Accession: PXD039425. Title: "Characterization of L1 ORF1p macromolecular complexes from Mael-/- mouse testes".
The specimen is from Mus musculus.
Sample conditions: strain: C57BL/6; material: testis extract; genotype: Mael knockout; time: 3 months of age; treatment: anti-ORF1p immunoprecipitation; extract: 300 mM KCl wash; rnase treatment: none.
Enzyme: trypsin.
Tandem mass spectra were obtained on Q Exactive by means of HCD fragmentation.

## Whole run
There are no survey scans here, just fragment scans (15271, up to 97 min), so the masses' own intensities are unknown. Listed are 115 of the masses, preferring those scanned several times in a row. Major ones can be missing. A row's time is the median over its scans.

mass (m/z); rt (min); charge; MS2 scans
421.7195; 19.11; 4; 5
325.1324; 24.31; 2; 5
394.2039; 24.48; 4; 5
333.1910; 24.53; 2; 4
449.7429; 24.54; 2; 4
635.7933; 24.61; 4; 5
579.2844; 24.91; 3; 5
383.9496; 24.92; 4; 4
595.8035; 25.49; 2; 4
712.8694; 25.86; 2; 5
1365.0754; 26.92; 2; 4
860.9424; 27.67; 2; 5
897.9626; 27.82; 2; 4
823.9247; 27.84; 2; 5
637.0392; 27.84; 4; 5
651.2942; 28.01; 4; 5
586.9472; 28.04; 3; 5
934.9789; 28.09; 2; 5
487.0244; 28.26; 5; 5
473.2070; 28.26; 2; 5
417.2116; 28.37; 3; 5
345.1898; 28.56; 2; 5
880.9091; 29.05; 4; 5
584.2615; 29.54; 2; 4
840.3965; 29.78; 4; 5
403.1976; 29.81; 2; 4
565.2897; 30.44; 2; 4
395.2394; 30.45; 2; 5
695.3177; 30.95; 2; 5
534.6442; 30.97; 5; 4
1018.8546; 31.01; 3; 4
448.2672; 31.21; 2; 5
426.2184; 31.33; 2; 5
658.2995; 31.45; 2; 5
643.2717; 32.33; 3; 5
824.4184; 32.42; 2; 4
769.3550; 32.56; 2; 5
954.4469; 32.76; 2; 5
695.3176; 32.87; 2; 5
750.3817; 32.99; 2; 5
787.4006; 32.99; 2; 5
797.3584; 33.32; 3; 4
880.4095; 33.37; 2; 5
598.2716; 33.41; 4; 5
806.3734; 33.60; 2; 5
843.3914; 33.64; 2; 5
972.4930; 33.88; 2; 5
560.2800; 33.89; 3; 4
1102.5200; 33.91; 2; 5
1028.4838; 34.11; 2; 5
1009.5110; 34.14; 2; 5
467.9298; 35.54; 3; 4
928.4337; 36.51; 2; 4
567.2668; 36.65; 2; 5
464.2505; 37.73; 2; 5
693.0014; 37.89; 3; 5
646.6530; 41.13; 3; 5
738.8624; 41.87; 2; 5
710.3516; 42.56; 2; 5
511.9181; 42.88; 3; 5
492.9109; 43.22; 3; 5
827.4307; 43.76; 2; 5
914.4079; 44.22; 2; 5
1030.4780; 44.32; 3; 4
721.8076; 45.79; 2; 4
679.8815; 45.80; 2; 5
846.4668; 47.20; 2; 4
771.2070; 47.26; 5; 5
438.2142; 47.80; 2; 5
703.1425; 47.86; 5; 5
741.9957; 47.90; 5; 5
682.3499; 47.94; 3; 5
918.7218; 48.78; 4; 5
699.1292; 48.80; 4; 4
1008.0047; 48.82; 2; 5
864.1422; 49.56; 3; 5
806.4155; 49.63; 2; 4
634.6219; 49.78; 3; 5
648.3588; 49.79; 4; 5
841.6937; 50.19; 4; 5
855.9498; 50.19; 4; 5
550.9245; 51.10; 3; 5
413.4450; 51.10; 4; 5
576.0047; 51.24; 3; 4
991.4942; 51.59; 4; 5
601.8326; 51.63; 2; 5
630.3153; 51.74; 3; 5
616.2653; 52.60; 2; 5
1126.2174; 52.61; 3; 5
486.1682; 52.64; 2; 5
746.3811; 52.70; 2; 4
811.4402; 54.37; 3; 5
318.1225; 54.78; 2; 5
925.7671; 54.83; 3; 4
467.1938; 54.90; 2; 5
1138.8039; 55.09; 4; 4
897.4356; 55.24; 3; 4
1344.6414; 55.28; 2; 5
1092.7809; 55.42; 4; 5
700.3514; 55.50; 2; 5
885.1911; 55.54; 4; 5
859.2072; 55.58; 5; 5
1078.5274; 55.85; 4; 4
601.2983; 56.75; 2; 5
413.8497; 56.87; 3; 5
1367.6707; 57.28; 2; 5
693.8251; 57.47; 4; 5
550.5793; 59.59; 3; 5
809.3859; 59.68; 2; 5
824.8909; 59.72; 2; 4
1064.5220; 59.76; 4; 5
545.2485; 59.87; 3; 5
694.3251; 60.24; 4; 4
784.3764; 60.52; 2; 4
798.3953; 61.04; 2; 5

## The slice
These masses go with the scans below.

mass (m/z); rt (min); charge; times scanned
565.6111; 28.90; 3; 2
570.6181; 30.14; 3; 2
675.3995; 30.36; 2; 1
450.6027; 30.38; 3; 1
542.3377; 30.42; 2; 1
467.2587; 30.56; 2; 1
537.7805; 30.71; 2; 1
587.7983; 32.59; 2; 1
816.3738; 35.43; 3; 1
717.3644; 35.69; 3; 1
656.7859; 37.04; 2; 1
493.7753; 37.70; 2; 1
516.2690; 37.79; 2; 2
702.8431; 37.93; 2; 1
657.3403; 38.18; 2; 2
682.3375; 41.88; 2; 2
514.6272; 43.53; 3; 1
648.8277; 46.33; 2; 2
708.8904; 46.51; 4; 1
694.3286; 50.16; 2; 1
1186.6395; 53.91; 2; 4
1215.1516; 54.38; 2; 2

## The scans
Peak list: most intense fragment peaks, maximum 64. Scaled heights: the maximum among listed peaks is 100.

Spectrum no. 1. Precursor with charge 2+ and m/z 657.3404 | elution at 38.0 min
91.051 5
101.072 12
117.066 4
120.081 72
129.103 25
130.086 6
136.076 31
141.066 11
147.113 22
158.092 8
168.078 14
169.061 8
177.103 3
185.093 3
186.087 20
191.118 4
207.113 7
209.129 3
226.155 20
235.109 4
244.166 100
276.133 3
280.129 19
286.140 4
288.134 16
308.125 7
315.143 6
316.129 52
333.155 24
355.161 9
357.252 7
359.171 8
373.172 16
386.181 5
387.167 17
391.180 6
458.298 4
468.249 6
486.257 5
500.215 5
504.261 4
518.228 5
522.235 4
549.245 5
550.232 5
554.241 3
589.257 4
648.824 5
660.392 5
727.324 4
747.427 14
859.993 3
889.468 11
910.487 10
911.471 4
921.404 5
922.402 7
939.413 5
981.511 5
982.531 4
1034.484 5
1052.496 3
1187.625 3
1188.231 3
Fragment annotation: 147.113 y1+, 244.166 y2+, 357.252 y3+, 458.298 y4+, 660.392 y6+, 747.427 y7+, 910.487 y8+, 186.087 b2+, 333.155 b3+, 129.103 y1-H2O+, 130.086 y1-NH3+, 226.155 y2-H2O+, 168.078 b2-H2O+, 169.061 b2-NH3+, 315.143 b3-H2O+, 316.129 b3-NH3+, 386.181 b4-H2O+, 387.167 b4-NH3+, 549.245 b5-H2O+, 550.232 b5-NH3+, 939.413 b9-H2O+, 1052.496 b10-H2O+, 101.072 a1+, 158.092 a2+, 648.824 p-NH3++, 207.113 int. AY-CO, 235.109 int. AY, 276.133 int. GFA, 391.180 int. STTT, 120.081 F immonium, 136.076 Y immonium
Leading candidate: QGFAYSTTTIPK, 99%

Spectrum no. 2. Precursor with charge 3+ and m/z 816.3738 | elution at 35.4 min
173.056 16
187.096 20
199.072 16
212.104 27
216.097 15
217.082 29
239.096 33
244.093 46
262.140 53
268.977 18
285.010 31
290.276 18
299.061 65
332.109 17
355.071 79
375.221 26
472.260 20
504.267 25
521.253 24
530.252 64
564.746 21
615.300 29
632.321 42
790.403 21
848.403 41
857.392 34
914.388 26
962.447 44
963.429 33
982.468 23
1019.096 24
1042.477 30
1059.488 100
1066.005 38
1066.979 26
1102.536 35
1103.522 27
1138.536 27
Fragment annotation: 262.140 y2+, 375.221 y3+, 504.267 y4+, 632.321 y5+, 848.403 y7+, 962.447 y8+, 1059.488 y9+, 530.252 y9++, 1066.979 y19++, 173.056 b2+, 244.093 b3+, 857.392 b9+, 615.300 y5-NH3+, 1042.477 y9-NH3+, 521.253 y9-H2O++, 963.429 b19-H2O++, 216.097 a3+, 199.072 int. SE-H2O, 212.104 int. PN, 217.082 int. SE, 332.109 int. SED
Leading candidate: GDAAGDKLELSEDSPNSEQELDK, 99%

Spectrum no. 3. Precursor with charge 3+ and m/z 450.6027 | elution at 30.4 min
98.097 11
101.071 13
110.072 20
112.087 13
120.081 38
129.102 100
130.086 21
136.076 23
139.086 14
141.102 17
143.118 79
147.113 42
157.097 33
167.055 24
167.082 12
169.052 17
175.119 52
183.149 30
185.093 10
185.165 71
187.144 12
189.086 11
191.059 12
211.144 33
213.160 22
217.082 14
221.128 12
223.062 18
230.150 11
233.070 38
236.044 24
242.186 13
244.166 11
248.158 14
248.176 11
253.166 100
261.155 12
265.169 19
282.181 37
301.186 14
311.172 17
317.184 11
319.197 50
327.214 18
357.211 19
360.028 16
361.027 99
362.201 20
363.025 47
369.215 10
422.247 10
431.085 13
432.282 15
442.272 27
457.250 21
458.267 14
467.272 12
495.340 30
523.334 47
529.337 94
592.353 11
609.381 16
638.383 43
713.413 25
Fragment annotation: 147.113 y1+, 248.158 y2+, 319.197 y3+, 432.282 y4+, 529.337 y5+, 265.169 y5++, 713.413 y7+, 357.211 y7++, 327.214 b2+, 523.334 b4+, 129.102 y1-H2O+, 130.086 y1-NH3+, 230.150 y2-H2O+, 301.186 y3-H2O+, 253.166 b4-H2O++, 143.118 a1+, 495.340 a4+, 282.181 int. PLA, 311.172 int. PVN, 369.215 int. SPLA, 467.272 int. RPVN, 112.087 R-NH3 immonium
Leading candidate: [Carbamidomethyl]-LRPVNPSPLATK, 70%

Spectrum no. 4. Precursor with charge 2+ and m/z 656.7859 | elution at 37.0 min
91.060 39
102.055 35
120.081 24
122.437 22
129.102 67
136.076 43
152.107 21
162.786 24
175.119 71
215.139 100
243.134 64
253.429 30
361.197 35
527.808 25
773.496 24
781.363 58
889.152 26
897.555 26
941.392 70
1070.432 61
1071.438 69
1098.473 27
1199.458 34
Fragment annotation: 175.119 y1+, 361.197 y2+, 781.363 y5+, 941.392 y6+, 1070.432 y7+, 243.134 b2+, 215.139 a2+, 102.055 E immonium, 136.076 Y immonium, 1071.438 y7+ 13C
Leading candidate: LEEC[Carbamidomethyl]YEQWR, 99%

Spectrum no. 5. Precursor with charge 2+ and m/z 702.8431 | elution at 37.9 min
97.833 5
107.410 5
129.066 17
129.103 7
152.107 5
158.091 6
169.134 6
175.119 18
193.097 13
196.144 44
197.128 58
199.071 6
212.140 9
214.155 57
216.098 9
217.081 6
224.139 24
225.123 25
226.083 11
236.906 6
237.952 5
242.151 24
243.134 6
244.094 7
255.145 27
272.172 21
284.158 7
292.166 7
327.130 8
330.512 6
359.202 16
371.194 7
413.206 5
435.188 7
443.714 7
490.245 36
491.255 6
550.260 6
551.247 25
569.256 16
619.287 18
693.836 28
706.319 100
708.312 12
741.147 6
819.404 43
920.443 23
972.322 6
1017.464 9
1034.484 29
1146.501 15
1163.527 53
Fragment annotation: 175.119 y1+, 272.172 y2+, 359.202 y3+, 490.245 y4+, 619.287 y5+, 706.319 y6+, 819.404 y7+, 920.443 y8+, 1034.484 y9+, 1163.527 y10+, 242.151 b2+, 371.194 b3+, 158.091 y1-NH3+, 255.145 y2-NH3+, 1017.464 y9-NH3+, 1146.501 y10-NH3+, 224.139 b2-H2O+, 225.123 b2-NH3+, 569.256 b5-NH3+, 214.155 a2+, 693.836 p-H2O++, 199.071 int. SE-H2O, 216.098 int. NT, 217.081 int. SE, 226.083 int. EN-H2O, 243.134 int. LE, 244.094 int. EN
Leading candidate: QLENTISEMSPR, 99%

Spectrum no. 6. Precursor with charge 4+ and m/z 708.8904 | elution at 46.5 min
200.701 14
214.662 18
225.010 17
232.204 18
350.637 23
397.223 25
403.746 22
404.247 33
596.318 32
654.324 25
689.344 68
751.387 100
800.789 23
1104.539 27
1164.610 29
Fragment annotation: 654.324 y5+, 751.387 y6+, 596.318 b6+
Leading candidate: KPANNAPVAPITRPLQPVTDPFAFNR picked at isotope +1, 60%

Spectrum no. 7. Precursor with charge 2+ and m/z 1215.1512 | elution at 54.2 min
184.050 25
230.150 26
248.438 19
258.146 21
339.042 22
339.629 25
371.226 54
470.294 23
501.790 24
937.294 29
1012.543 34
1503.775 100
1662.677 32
Fragment annotation: 1012.543 y10+, 1503.775 y15+, 258.146 b2+, 371.226 b3+, 470.294 b4+, 230.150 a2+
Leading candidate: [Carbamidomethyl]-SLLVLDEVPPAPEPPTSISPASR, 35%

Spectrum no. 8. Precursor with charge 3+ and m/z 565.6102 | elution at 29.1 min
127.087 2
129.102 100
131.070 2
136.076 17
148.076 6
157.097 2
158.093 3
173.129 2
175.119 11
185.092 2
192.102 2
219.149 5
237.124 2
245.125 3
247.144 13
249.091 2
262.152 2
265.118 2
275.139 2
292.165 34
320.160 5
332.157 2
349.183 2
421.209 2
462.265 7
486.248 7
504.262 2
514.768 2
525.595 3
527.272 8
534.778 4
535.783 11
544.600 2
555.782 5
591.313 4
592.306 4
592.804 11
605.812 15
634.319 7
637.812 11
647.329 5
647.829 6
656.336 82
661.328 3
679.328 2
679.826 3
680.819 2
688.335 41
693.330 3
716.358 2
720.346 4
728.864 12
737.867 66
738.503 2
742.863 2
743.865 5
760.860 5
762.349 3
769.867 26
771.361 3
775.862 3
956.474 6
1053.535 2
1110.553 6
Fragment annotation: 175.119 y1+, 262.152 y2+, 349.183 y3+, 462.265 y4+, 591.313 y5+, 720.346 y6+, 535.783 y9++, 637.812 y11++, 688.335 y12++, 769.867 y13++, 157.097 b1+, 320.160 b2+, 421.209 b3+, 760.860 b13++, 158.093 y1-NH3+, 245.125 y2-NH3+, 332.157 y3-NH3+, 956.474 y8-NH3+, 1053.535 y9-NH3+, 527.272 y9-NH3++, 1110.553 y10-NH3+, 555.782 y10-NH3++, 605.812 y11-CH4SO++, 656.336 y12-CH4SO++, 679.328 y12-H2O++, 679.826 y12-NH3++, 737.867 y13-CH4SO++, 129.102 a1+, 292.165 a2+, 237.124 int. YT-CO, 249.091 int. TM[Oxidation], 265.118 int. YT, 136.076 Y immonium
Leading candidate: [Carbamidomethyl]-VYTM[Oxidation]GPPREELSSR, 90%

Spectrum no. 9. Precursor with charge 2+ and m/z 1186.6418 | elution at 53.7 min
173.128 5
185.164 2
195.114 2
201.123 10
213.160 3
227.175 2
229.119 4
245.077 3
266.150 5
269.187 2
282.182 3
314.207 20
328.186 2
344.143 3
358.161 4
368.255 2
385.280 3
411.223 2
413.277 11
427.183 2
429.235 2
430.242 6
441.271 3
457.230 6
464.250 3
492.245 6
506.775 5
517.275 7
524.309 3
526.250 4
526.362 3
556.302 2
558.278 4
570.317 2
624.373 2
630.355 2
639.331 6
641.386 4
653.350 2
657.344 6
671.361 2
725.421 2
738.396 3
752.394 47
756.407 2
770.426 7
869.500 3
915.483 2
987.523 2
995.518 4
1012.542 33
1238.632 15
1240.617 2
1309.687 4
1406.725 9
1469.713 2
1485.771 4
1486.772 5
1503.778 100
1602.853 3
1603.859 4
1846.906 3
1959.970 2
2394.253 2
Fragment annotation: 430.242 y4+, 517.275 y5+, 630.355 y6+, 915.483 y9+, 1012.542 y10+, 1238.632 y12+, 1309.687 y13+, 1406.725 y14+, 1503.778 y15+, 752.394 y15++, 1602.853 y16+, 1846.906 y18+, 1959.970 y19+, 201.123 b2+, 314.207 b3+, 413.277 b4+, 526.362 b5+, 641.386 b6+, 770.426 b7+, 869.500 b8+, 995.518 y10-NH3+, 1485.771 y15-H2O+, 1486.772 y15-NH3+, 173.128 a2+, 385.280 a4+, 185.164 int. LV-CO, 195.114 int. PP, 213.160 int. LV, 227.175 int. LL, 229.119 int. LD, 245.077 int. DE, 266.150 int. PPA, 328.186 int. VLD, 344.143 int. DEV, 358.161 int. LDE, 441.271 int. LVLD, 457.230 int. VLDE, 492.245 int. PPAPE, 1603.859 y16+ 13C
Leading candidate: SLLVLDEVPPAPEPPTSISPASR, 99%

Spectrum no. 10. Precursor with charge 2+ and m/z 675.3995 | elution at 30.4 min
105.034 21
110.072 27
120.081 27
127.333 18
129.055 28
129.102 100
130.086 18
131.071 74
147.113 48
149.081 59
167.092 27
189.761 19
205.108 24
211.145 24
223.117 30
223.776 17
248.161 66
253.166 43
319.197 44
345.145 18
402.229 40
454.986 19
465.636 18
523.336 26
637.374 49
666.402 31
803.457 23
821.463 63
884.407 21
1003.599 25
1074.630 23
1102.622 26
Fragment annotation: nothing assigned
Leading candidate: unassigned

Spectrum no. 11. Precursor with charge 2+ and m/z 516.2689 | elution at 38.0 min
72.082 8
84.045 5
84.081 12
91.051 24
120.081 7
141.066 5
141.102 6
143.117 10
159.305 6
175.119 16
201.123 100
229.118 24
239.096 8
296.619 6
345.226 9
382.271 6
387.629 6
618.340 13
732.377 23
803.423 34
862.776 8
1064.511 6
Fragment annotation: 175.119 y1+, 345.226 y3+, 618.340 y5+, 732.377 y6+, 803.423 y7+, 229.118 b2+, 201.123 a2+, 72.082 V immonium
Leading candidate: DIANC[Carbamidomethyl]LAVR, 99%

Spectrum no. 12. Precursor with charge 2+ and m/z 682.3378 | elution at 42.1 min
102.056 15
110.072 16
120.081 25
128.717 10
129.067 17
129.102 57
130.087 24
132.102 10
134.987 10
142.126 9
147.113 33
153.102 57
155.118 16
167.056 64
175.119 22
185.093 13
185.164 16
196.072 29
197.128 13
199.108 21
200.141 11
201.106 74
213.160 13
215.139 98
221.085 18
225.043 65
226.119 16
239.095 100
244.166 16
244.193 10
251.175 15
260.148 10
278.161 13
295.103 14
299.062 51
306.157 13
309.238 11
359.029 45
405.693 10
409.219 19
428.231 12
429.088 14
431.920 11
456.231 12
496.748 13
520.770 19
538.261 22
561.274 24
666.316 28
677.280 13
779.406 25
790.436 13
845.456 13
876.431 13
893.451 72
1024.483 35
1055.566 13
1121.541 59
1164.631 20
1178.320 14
Fragment annotation: 175.119 y1+, 409.219 y3+, 538.261 y4+, 666.316 y5+, 779.406 y6+, 893.451 y7+, 1024.483 y8+, 1121.541 y9+, 561.274 y9++, 102.056 a1+, 215.139 a2+, 456.231 int. IPMN
Leading candidate: EIPMNIQEAYR, 99%

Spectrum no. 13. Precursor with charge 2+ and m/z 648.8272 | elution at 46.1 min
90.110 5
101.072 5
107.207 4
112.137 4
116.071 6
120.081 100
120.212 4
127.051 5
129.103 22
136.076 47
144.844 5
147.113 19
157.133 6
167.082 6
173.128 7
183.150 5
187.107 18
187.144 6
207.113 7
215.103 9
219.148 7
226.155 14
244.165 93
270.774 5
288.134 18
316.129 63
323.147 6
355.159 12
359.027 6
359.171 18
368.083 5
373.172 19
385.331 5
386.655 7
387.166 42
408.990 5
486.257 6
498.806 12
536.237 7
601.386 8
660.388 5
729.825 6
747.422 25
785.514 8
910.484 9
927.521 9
Against scan 1, the neutral mass is about 17.03 Da lighter. The peaks in common include scan 1's y1+, y2+, y6+, y7+ and y8+. Moved by the same mass: that scan's b3+ to 316.129.
Fragment annotation: 147.113 y1+, 244.165 y2+, 660.388 y6+, 747.422 y7+, 910.484 y8+, 316.129 b3+, 387.166 b4+, 129.103 y1-H2O+, 226.155 y2-H2O+, 288.134 a3+, 359.171 a4+, 101.072 Q immonium, 120.081 F immonium, 136.076 Y immonium
Leading candidate: [Gln->pyro-Glu]-QGFAYSTTTIPK, 99%

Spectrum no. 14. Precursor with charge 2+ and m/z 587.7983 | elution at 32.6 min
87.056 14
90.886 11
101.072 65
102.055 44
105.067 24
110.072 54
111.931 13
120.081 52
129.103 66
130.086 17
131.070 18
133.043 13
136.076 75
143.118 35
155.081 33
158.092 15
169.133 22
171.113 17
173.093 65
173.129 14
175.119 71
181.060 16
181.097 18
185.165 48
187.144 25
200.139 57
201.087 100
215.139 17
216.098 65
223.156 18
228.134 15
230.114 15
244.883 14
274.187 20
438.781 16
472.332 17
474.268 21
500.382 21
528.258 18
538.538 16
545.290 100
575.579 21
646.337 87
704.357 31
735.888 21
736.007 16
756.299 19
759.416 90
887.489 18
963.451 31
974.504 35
Fragment annotation: 175.119 y1+, 545.290 y4+, 646.337 y5+, 759.416 y6+, 887.489 y7+, 974.504 y8+, 201.087 b2+, 158.092 y1-NH3+, 528.258 y4-NH3+, 173.093 a2+, 101.072 Q immonium, 102.055 E immonium, 133.043 C(cam) immonium
Leading candidate: AESQLTPC[Carbamidomethyl]IR, 99%

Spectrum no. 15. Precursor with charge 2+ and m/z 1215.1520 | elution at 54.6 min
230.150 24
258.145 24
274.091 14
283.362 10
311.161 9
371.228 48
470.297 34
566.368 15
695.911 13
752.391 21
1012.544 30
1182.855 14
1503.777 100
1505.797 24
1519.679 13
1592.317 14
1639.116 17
Fragment annotation: 1012.544 y10+, 1503.777 y15+, 752.391 y15++, 258.145 b2+, 371.228 b3+, 470.297 b4+, 230.150 a2+
Leading candidate: [Carbamidomethyl]-SLLVLDEVPPAPEPPTSISPASR, 40%

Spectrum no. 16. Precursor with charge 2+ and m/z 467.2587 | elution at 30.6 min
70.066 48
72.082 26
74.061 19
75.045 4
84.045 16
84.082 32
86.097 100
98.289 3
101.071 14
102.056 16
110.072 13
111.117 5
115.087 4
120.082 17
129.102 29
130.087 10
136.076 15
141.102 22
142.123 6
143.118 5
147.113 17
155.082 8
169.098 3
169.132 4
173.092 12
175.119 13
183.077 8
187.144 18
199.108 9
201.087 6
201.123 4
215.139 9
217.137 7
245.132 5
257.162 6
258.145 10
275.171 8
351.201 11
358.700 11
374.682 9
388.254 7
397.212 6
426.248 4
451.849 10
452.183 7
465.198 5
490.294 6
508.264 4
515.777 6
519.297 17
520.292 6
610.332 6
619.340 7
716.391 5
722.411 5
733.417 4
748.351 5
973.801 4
Fragment annotation: 147.113 y1+, 275.171 y2+, 388.254 y3+, 519.297 y4+, 733.417 y6+, 201.087 b2+, 129.102 y1-H2O+, 130.087 y1-NH3+, 257.162 y2-H2O+, 258.145 y2-NH3+, 716.391 y6-NH3+, 358.700 y6-NH3++, 183.077 b2-H2O+, 397.212 b4-H2O+, 102.056 a1+, 173.092 a2+, 74.061 T immonium, 84.045 E-H2O immonium, 84.082 K-NH3 immonium, 86.097 L/I immonium, 101.071 Q immonium
Leading candidate: EATIMIQK, 98%

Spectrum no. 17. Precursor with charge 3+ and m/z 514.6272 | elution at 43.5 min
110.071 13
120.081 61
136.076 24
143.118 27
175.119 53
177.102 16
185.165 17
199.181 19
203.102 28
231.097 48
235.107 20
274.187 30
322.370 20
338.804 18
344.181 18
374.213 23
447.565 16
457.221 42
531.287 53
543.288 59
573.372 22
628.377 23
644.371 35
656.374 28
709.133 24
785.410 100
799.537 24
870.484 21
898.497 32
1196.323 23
Fragment annotation: 175.119 y1+, 274.187 y2+, 531.287 y4+, 644.371 y5+, 543.288 b5+, 656.374 b6+, 785.410 b7+, 898.497 b8+, 628.377 a6+
Leading candidate: IRGSELELLQEVR, 99%

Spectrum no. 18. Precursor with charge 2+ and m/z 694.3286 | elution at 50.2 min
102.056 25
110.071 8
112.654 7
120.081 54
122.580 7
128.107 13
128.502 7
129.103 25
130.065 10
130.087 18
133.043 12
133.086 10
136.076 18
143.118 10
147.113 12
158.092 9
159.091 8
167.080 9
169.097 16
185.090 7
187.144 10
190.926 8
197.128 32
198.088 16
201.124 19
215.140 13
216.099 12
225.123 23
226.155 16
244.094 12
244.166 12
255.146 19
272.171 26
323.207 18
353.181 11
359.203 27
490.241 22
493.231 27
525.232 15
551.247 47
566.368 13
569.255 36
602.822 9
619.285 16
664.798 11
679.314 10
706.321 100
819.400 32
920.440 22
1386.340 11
Compared with scan 5, this peptide measures about 17.03 Da lighter. Shared peaks include that scan's y2+, y3+, y4+, y5+, y6+, y7+ and y8+. Shifted by that mass: scan 5's b2+ to 225.123.
Fragment annotation: 272.171 y2+, 359.203 y3+, 490.241 y4+, 619.285 y5+, 706.321 y6+, 819.400 y7+, 920.440 y8+, 225.123 b2+, 569.255 b5+, 158.092 y1-NH3+, 255.146 y2-NH3+, 551.247 b5-H2O+, 197.128 a2+, 167.080 int. SP-H2O, 185.090 int. SP, 187.144 int. TI-CO, 198.088 int. NT-H2O, 201.124 int. IS, 215.140 int. TI, 216.099 int. NT, 244.094 int. EN, 102.056 E immonium
Leading candidate: [Gln->pyro-Glu]-QLENTISEMSPR, 99%

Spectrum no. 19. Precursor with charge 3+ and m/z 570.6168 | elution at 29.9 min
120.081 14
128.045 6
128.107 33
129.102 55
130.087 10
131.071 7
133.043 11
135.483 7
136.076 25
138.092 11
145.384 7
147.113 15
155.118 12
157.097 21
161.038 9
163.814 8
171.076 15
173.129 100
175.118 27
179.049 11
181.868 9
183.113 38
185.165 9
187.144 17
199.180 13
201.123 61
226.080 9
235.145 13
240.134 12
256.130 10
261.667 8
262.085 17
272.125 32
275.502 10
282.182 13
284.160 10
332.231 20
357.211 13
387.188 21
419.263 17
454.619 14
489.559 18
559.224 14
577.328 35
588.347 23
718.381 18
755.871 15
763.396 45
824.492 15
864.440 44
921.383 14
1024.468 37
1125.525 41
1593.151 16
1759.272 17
Fragment annotation: 147.113 y1+, 332.231 y2+, 419.263 y3+, 577.328 y5+, 763.396 y7+, 864.440 y8+, 1024.468 y9+, 1125.525 y10+, 201.123 b2+, 357.211 b4+, 129.102 y1-H2O+, 130.087 y1-NH3+, 183.113 b2-H2O+, 282.182 b3-H2O+, 173.129 a2+, 157.097 int. VG, 262.085 int. TC[Carbamidomethyl], 272.125 int. VGD, 387.188 int. GDIT, 133.043 C(cam) immonium
Leading candidate: VTVGDITC[Carbamidomethyl]TGEGTSK[Carbamidomethyl]K, 90%

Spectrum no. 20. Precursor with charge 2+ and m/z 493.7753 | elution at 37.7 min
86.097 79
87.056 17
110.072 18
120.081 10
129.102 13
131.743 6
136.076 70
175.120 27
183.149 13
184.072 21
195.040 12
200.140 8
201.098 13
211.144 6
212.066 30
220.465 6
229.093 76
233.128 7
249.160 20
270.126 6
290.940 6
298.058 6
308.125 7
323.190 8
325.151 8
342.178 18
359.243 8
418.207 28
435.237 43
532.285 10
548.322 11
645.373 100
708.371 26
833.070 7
Fragment annotation: 175.120 y1+, 435.237 y3+, 548.322 y4+, 645.373 y5+, 323.190 y5++, 229.093 b2+, 342.178 b3+, 418.207 y3-NH3+, 212.066 b2-NH3+, 325.151 b3-NH3+, 87.056 a1+, 201.098 a2+, 183.149 int. LP-CO, 211.144 int. LP, 86.097 L/I immonium, 136.076 Y immonium
Leading candidate: NNLPIPYR, 99%

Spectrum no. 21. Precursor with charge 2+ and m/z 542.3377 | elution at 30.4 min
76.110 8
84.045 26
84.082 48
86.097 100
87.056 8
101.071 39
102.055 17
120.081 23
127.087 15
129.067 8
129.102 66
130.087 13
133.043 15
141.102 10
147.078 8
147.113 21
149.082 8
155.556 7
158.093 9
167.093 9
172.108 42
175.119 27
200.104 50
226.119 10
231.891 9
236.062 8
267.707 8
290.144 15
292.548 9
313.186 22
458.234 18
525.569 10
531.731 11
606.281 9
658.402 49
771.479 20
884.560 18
Fragment annotation: 175.119 y1+, 658.402 y7+, 771.479 y8+, 884.560 y9+, 129.067 b1+, 200.104 b2+, 313.186 b3+, 158.093 y1-NH3+, 101.071 a1+, 172.108 a2+, 84.082 K-NH3 immonium, 86.097 L/I immonium
Leading candidate: [Carbamidomethyl]-AALLGAGGLKR, 75%

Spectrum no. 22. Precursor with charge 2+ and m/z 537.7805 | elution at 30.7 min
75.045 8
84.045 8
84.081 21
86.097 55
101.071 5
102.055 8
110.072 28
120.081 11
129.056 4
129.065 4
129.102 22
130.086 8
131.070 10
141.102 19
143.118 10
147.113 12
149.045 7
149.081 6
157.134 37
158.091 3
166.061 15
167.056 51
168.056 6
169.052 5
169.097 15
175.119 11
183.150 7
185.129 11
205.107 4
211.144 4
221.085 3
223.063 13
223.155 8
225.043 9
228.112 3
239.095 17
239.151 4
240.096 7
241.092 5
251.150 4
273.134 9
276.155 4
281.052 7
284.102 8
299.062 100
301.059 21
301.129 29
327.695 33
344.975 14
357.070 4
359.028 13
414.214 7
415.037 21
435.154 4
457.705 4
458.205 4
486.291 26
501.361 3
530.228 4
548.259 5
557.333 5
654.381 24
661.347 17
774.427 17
Fragment annotation: 175.119 y1+, 548.259 y5+, 661.347 y6+, 774.427 y7+, 301.129 b2+, 414.214 b3+, 158.091 y1-NH3+, 273.134 a2+, 86.097 L/I immonium, 110.072 H immonium
Leading candidate: YHIIGANMR, 95%

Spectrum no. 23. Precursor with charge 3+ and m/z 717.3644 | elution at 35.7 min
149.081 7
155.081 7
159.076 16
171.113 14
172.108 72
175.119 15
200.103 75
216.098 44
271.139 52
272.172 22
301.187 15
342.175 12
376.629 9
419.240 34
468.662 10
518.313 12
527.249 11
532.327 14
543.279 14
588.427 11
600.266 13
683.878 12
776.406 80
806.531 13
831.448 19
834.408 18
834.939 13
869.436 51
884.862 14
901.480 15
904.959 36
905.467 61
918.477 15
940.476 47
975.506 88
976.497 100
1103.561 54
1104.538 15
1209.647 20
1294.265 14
Fragment annotation: 175.119 y1+, 901.480 y8+, 1209.647 y12+, 776.406 y15++, 869.436 y17++, 904.959 y18++, 940.476 y19++, 200.103 b2+, 271.139 b3+, 342.175 b4+, 172.108 a2+, 155.081 int. PG, 905.467 y18++ 13C
Leading candidate: [Carbamidomethyl]-AAAAAADGERPGPGPLLVGC[Carbamidomethyl]SR, 35%

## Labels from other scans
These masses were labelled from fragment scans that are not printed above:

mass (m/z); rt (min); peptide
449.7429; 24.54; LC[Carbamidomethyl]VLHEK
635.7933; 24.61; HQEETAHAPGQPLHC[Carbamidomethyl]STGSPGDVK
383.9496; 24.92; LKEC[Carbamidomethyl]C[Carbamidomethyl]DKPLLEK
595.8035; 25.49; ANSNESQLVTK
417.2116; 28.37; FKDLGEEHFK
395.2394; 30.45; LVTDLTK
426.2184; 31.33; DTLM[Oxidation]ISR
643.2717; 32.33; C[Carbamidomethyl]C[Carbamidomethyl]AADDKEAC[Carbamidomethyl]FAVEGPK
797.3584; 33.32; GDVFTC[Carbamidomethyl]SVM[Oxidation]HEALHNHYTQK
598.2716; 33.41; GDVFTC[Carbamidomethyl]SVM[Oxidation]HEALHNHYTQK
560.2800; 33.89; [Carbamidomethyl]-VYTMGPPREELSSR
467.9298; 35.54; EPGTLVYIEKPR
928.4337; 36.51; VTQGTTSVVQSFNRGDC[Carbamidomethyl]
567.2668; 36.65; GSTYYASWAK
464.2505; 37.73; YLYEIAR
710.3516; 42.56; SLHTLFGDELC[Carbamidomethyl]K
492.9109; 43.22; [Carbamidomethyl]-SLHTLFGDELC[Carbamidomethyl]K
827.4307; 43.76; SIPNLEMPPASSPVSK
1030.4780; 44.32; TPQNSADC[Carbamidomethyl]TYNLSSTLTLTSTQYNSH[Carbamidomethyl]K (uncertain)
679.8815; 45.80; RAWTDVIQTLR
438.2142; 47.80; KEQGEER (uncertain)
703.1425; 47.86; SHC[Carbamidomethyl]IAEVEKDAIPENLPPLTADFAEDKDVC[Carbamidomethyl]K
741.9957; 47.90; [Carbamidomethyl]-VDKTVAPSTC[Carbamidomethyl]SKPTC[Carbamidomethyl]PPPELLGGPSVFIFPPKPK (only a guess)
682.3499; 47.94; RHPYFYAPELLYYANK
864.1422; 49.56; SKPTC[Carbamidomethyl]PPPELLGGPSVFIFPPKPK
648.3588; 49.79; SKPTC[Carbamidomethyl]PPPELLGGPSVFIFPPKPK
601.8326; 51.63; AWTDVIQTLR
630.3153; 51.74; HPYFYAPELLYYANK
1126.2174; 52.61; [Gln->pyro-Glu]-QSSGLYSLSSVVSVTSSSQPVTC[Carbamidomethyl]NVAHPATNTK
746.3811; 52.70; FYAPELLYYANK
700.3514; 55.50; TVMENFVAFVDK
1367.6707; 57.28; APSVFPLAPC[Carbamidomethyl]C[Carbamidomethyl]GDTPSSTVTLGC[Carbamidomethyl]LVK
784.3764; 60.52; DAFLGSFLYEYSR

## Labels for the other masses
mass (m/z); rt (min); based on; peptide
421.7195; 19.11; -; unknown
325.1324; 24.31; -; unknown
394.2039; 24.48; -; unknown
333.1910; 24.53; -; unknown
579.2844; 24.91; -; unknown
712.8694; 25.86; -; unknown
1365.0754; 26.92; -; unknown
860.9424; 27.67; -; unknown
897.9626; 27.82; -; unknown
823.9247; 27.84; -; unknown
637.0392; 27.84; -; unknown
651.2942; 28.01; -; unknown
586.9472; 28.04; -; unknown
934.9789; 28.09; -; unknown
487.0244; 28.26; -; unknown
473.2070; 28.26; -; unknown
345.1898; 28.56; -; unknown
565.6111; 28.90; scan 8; [Carbamidomethyl]-VYTM[Oxidation]GPPREELSSR
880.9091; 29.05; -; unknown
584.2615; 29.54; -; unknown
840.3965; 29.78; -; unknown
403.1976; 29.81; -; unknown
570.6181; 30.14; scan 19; VTVGDITC[Carbamidomethyl]TGEGTSK[Carbamidomethyl]K
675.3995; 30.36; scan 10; unknown
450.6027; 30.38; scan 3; [Carbamidomethyl]-LRPVNPSPLATK (uncertain)
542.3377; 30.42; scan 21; [Carbamidomethyl]-AALLGAGGLKR (uncertain)
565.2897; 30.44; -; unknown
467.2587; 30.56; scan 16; EATIMIQK
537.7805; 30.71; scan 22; YHIIGANMR
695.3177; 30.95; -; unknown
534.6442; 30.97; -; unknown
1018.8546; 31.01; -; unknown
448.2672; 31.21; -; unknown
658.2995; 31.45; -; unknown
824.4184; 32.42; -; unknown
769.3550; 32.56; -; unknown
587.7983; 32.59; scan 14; AESQLTPC[Carbamidomethyl]IR
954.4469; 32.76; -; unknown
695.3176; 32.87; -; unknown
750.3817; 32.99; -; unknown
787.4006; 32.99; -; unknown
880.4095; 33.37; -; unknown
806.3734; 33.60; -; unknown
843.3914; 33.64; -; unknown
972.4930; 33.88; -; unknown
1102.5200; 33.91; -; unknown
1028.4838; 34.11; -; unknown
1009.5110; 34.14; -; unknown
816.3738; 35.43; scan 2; GDAAGDKLELSEDSPNSEQELDK
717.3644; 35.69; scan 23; [Carbamidomethyl]-AAAAAADGERPGPGPLLVGC[Carbamidomethyl]SR (only a guess)
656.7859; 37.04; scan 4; LEEC[Carbamidomethyl]YEQWR
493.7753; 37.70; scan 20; NNLPIPYR
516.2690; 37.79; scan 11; DIANC[Carbamidomethyl]LAVR
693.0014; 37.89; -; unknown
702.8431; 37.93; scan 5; QLENTISEMSPR
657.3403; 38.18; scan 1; QGFAYSTTTIPK
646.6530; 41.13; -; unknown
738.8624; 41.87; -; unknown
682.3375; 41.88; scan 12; EIPMNIQEAYR
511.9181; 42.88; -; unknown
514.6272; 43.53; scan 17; IRGSELELLQEVR
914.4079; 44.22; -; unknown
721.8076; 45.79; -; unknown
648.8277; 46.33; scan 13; [Gln->pyro-Glu]-QGFAYSTTTIPK
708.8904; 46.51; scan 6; KPANNAPVAPITRPLQPVTDPFAFNR picked at isotope +1 (uncertain)
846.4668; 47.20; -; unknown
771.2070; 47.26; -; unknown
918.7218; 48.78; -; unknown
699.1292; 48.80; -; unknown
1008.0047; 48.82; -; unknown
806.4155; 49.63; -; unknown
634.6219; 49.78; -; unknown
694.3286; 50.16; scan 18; [Gln->pyro-Glu]-QLENTISEMSPR
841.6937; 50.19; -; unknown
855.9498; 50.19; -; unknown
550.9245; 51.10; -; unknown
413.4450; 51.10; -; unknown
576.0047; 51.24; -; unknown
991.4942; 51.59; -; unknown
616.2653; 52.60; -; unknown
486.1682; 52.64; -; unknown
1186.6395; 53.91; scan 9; SLLVLDEVPPAPEPPTSISPASR
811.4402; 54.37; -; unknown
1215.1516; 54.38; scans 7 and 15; [Carbamidomethyl]-SLLVLDEVPPAPEPPTSISPASR (only a guess)
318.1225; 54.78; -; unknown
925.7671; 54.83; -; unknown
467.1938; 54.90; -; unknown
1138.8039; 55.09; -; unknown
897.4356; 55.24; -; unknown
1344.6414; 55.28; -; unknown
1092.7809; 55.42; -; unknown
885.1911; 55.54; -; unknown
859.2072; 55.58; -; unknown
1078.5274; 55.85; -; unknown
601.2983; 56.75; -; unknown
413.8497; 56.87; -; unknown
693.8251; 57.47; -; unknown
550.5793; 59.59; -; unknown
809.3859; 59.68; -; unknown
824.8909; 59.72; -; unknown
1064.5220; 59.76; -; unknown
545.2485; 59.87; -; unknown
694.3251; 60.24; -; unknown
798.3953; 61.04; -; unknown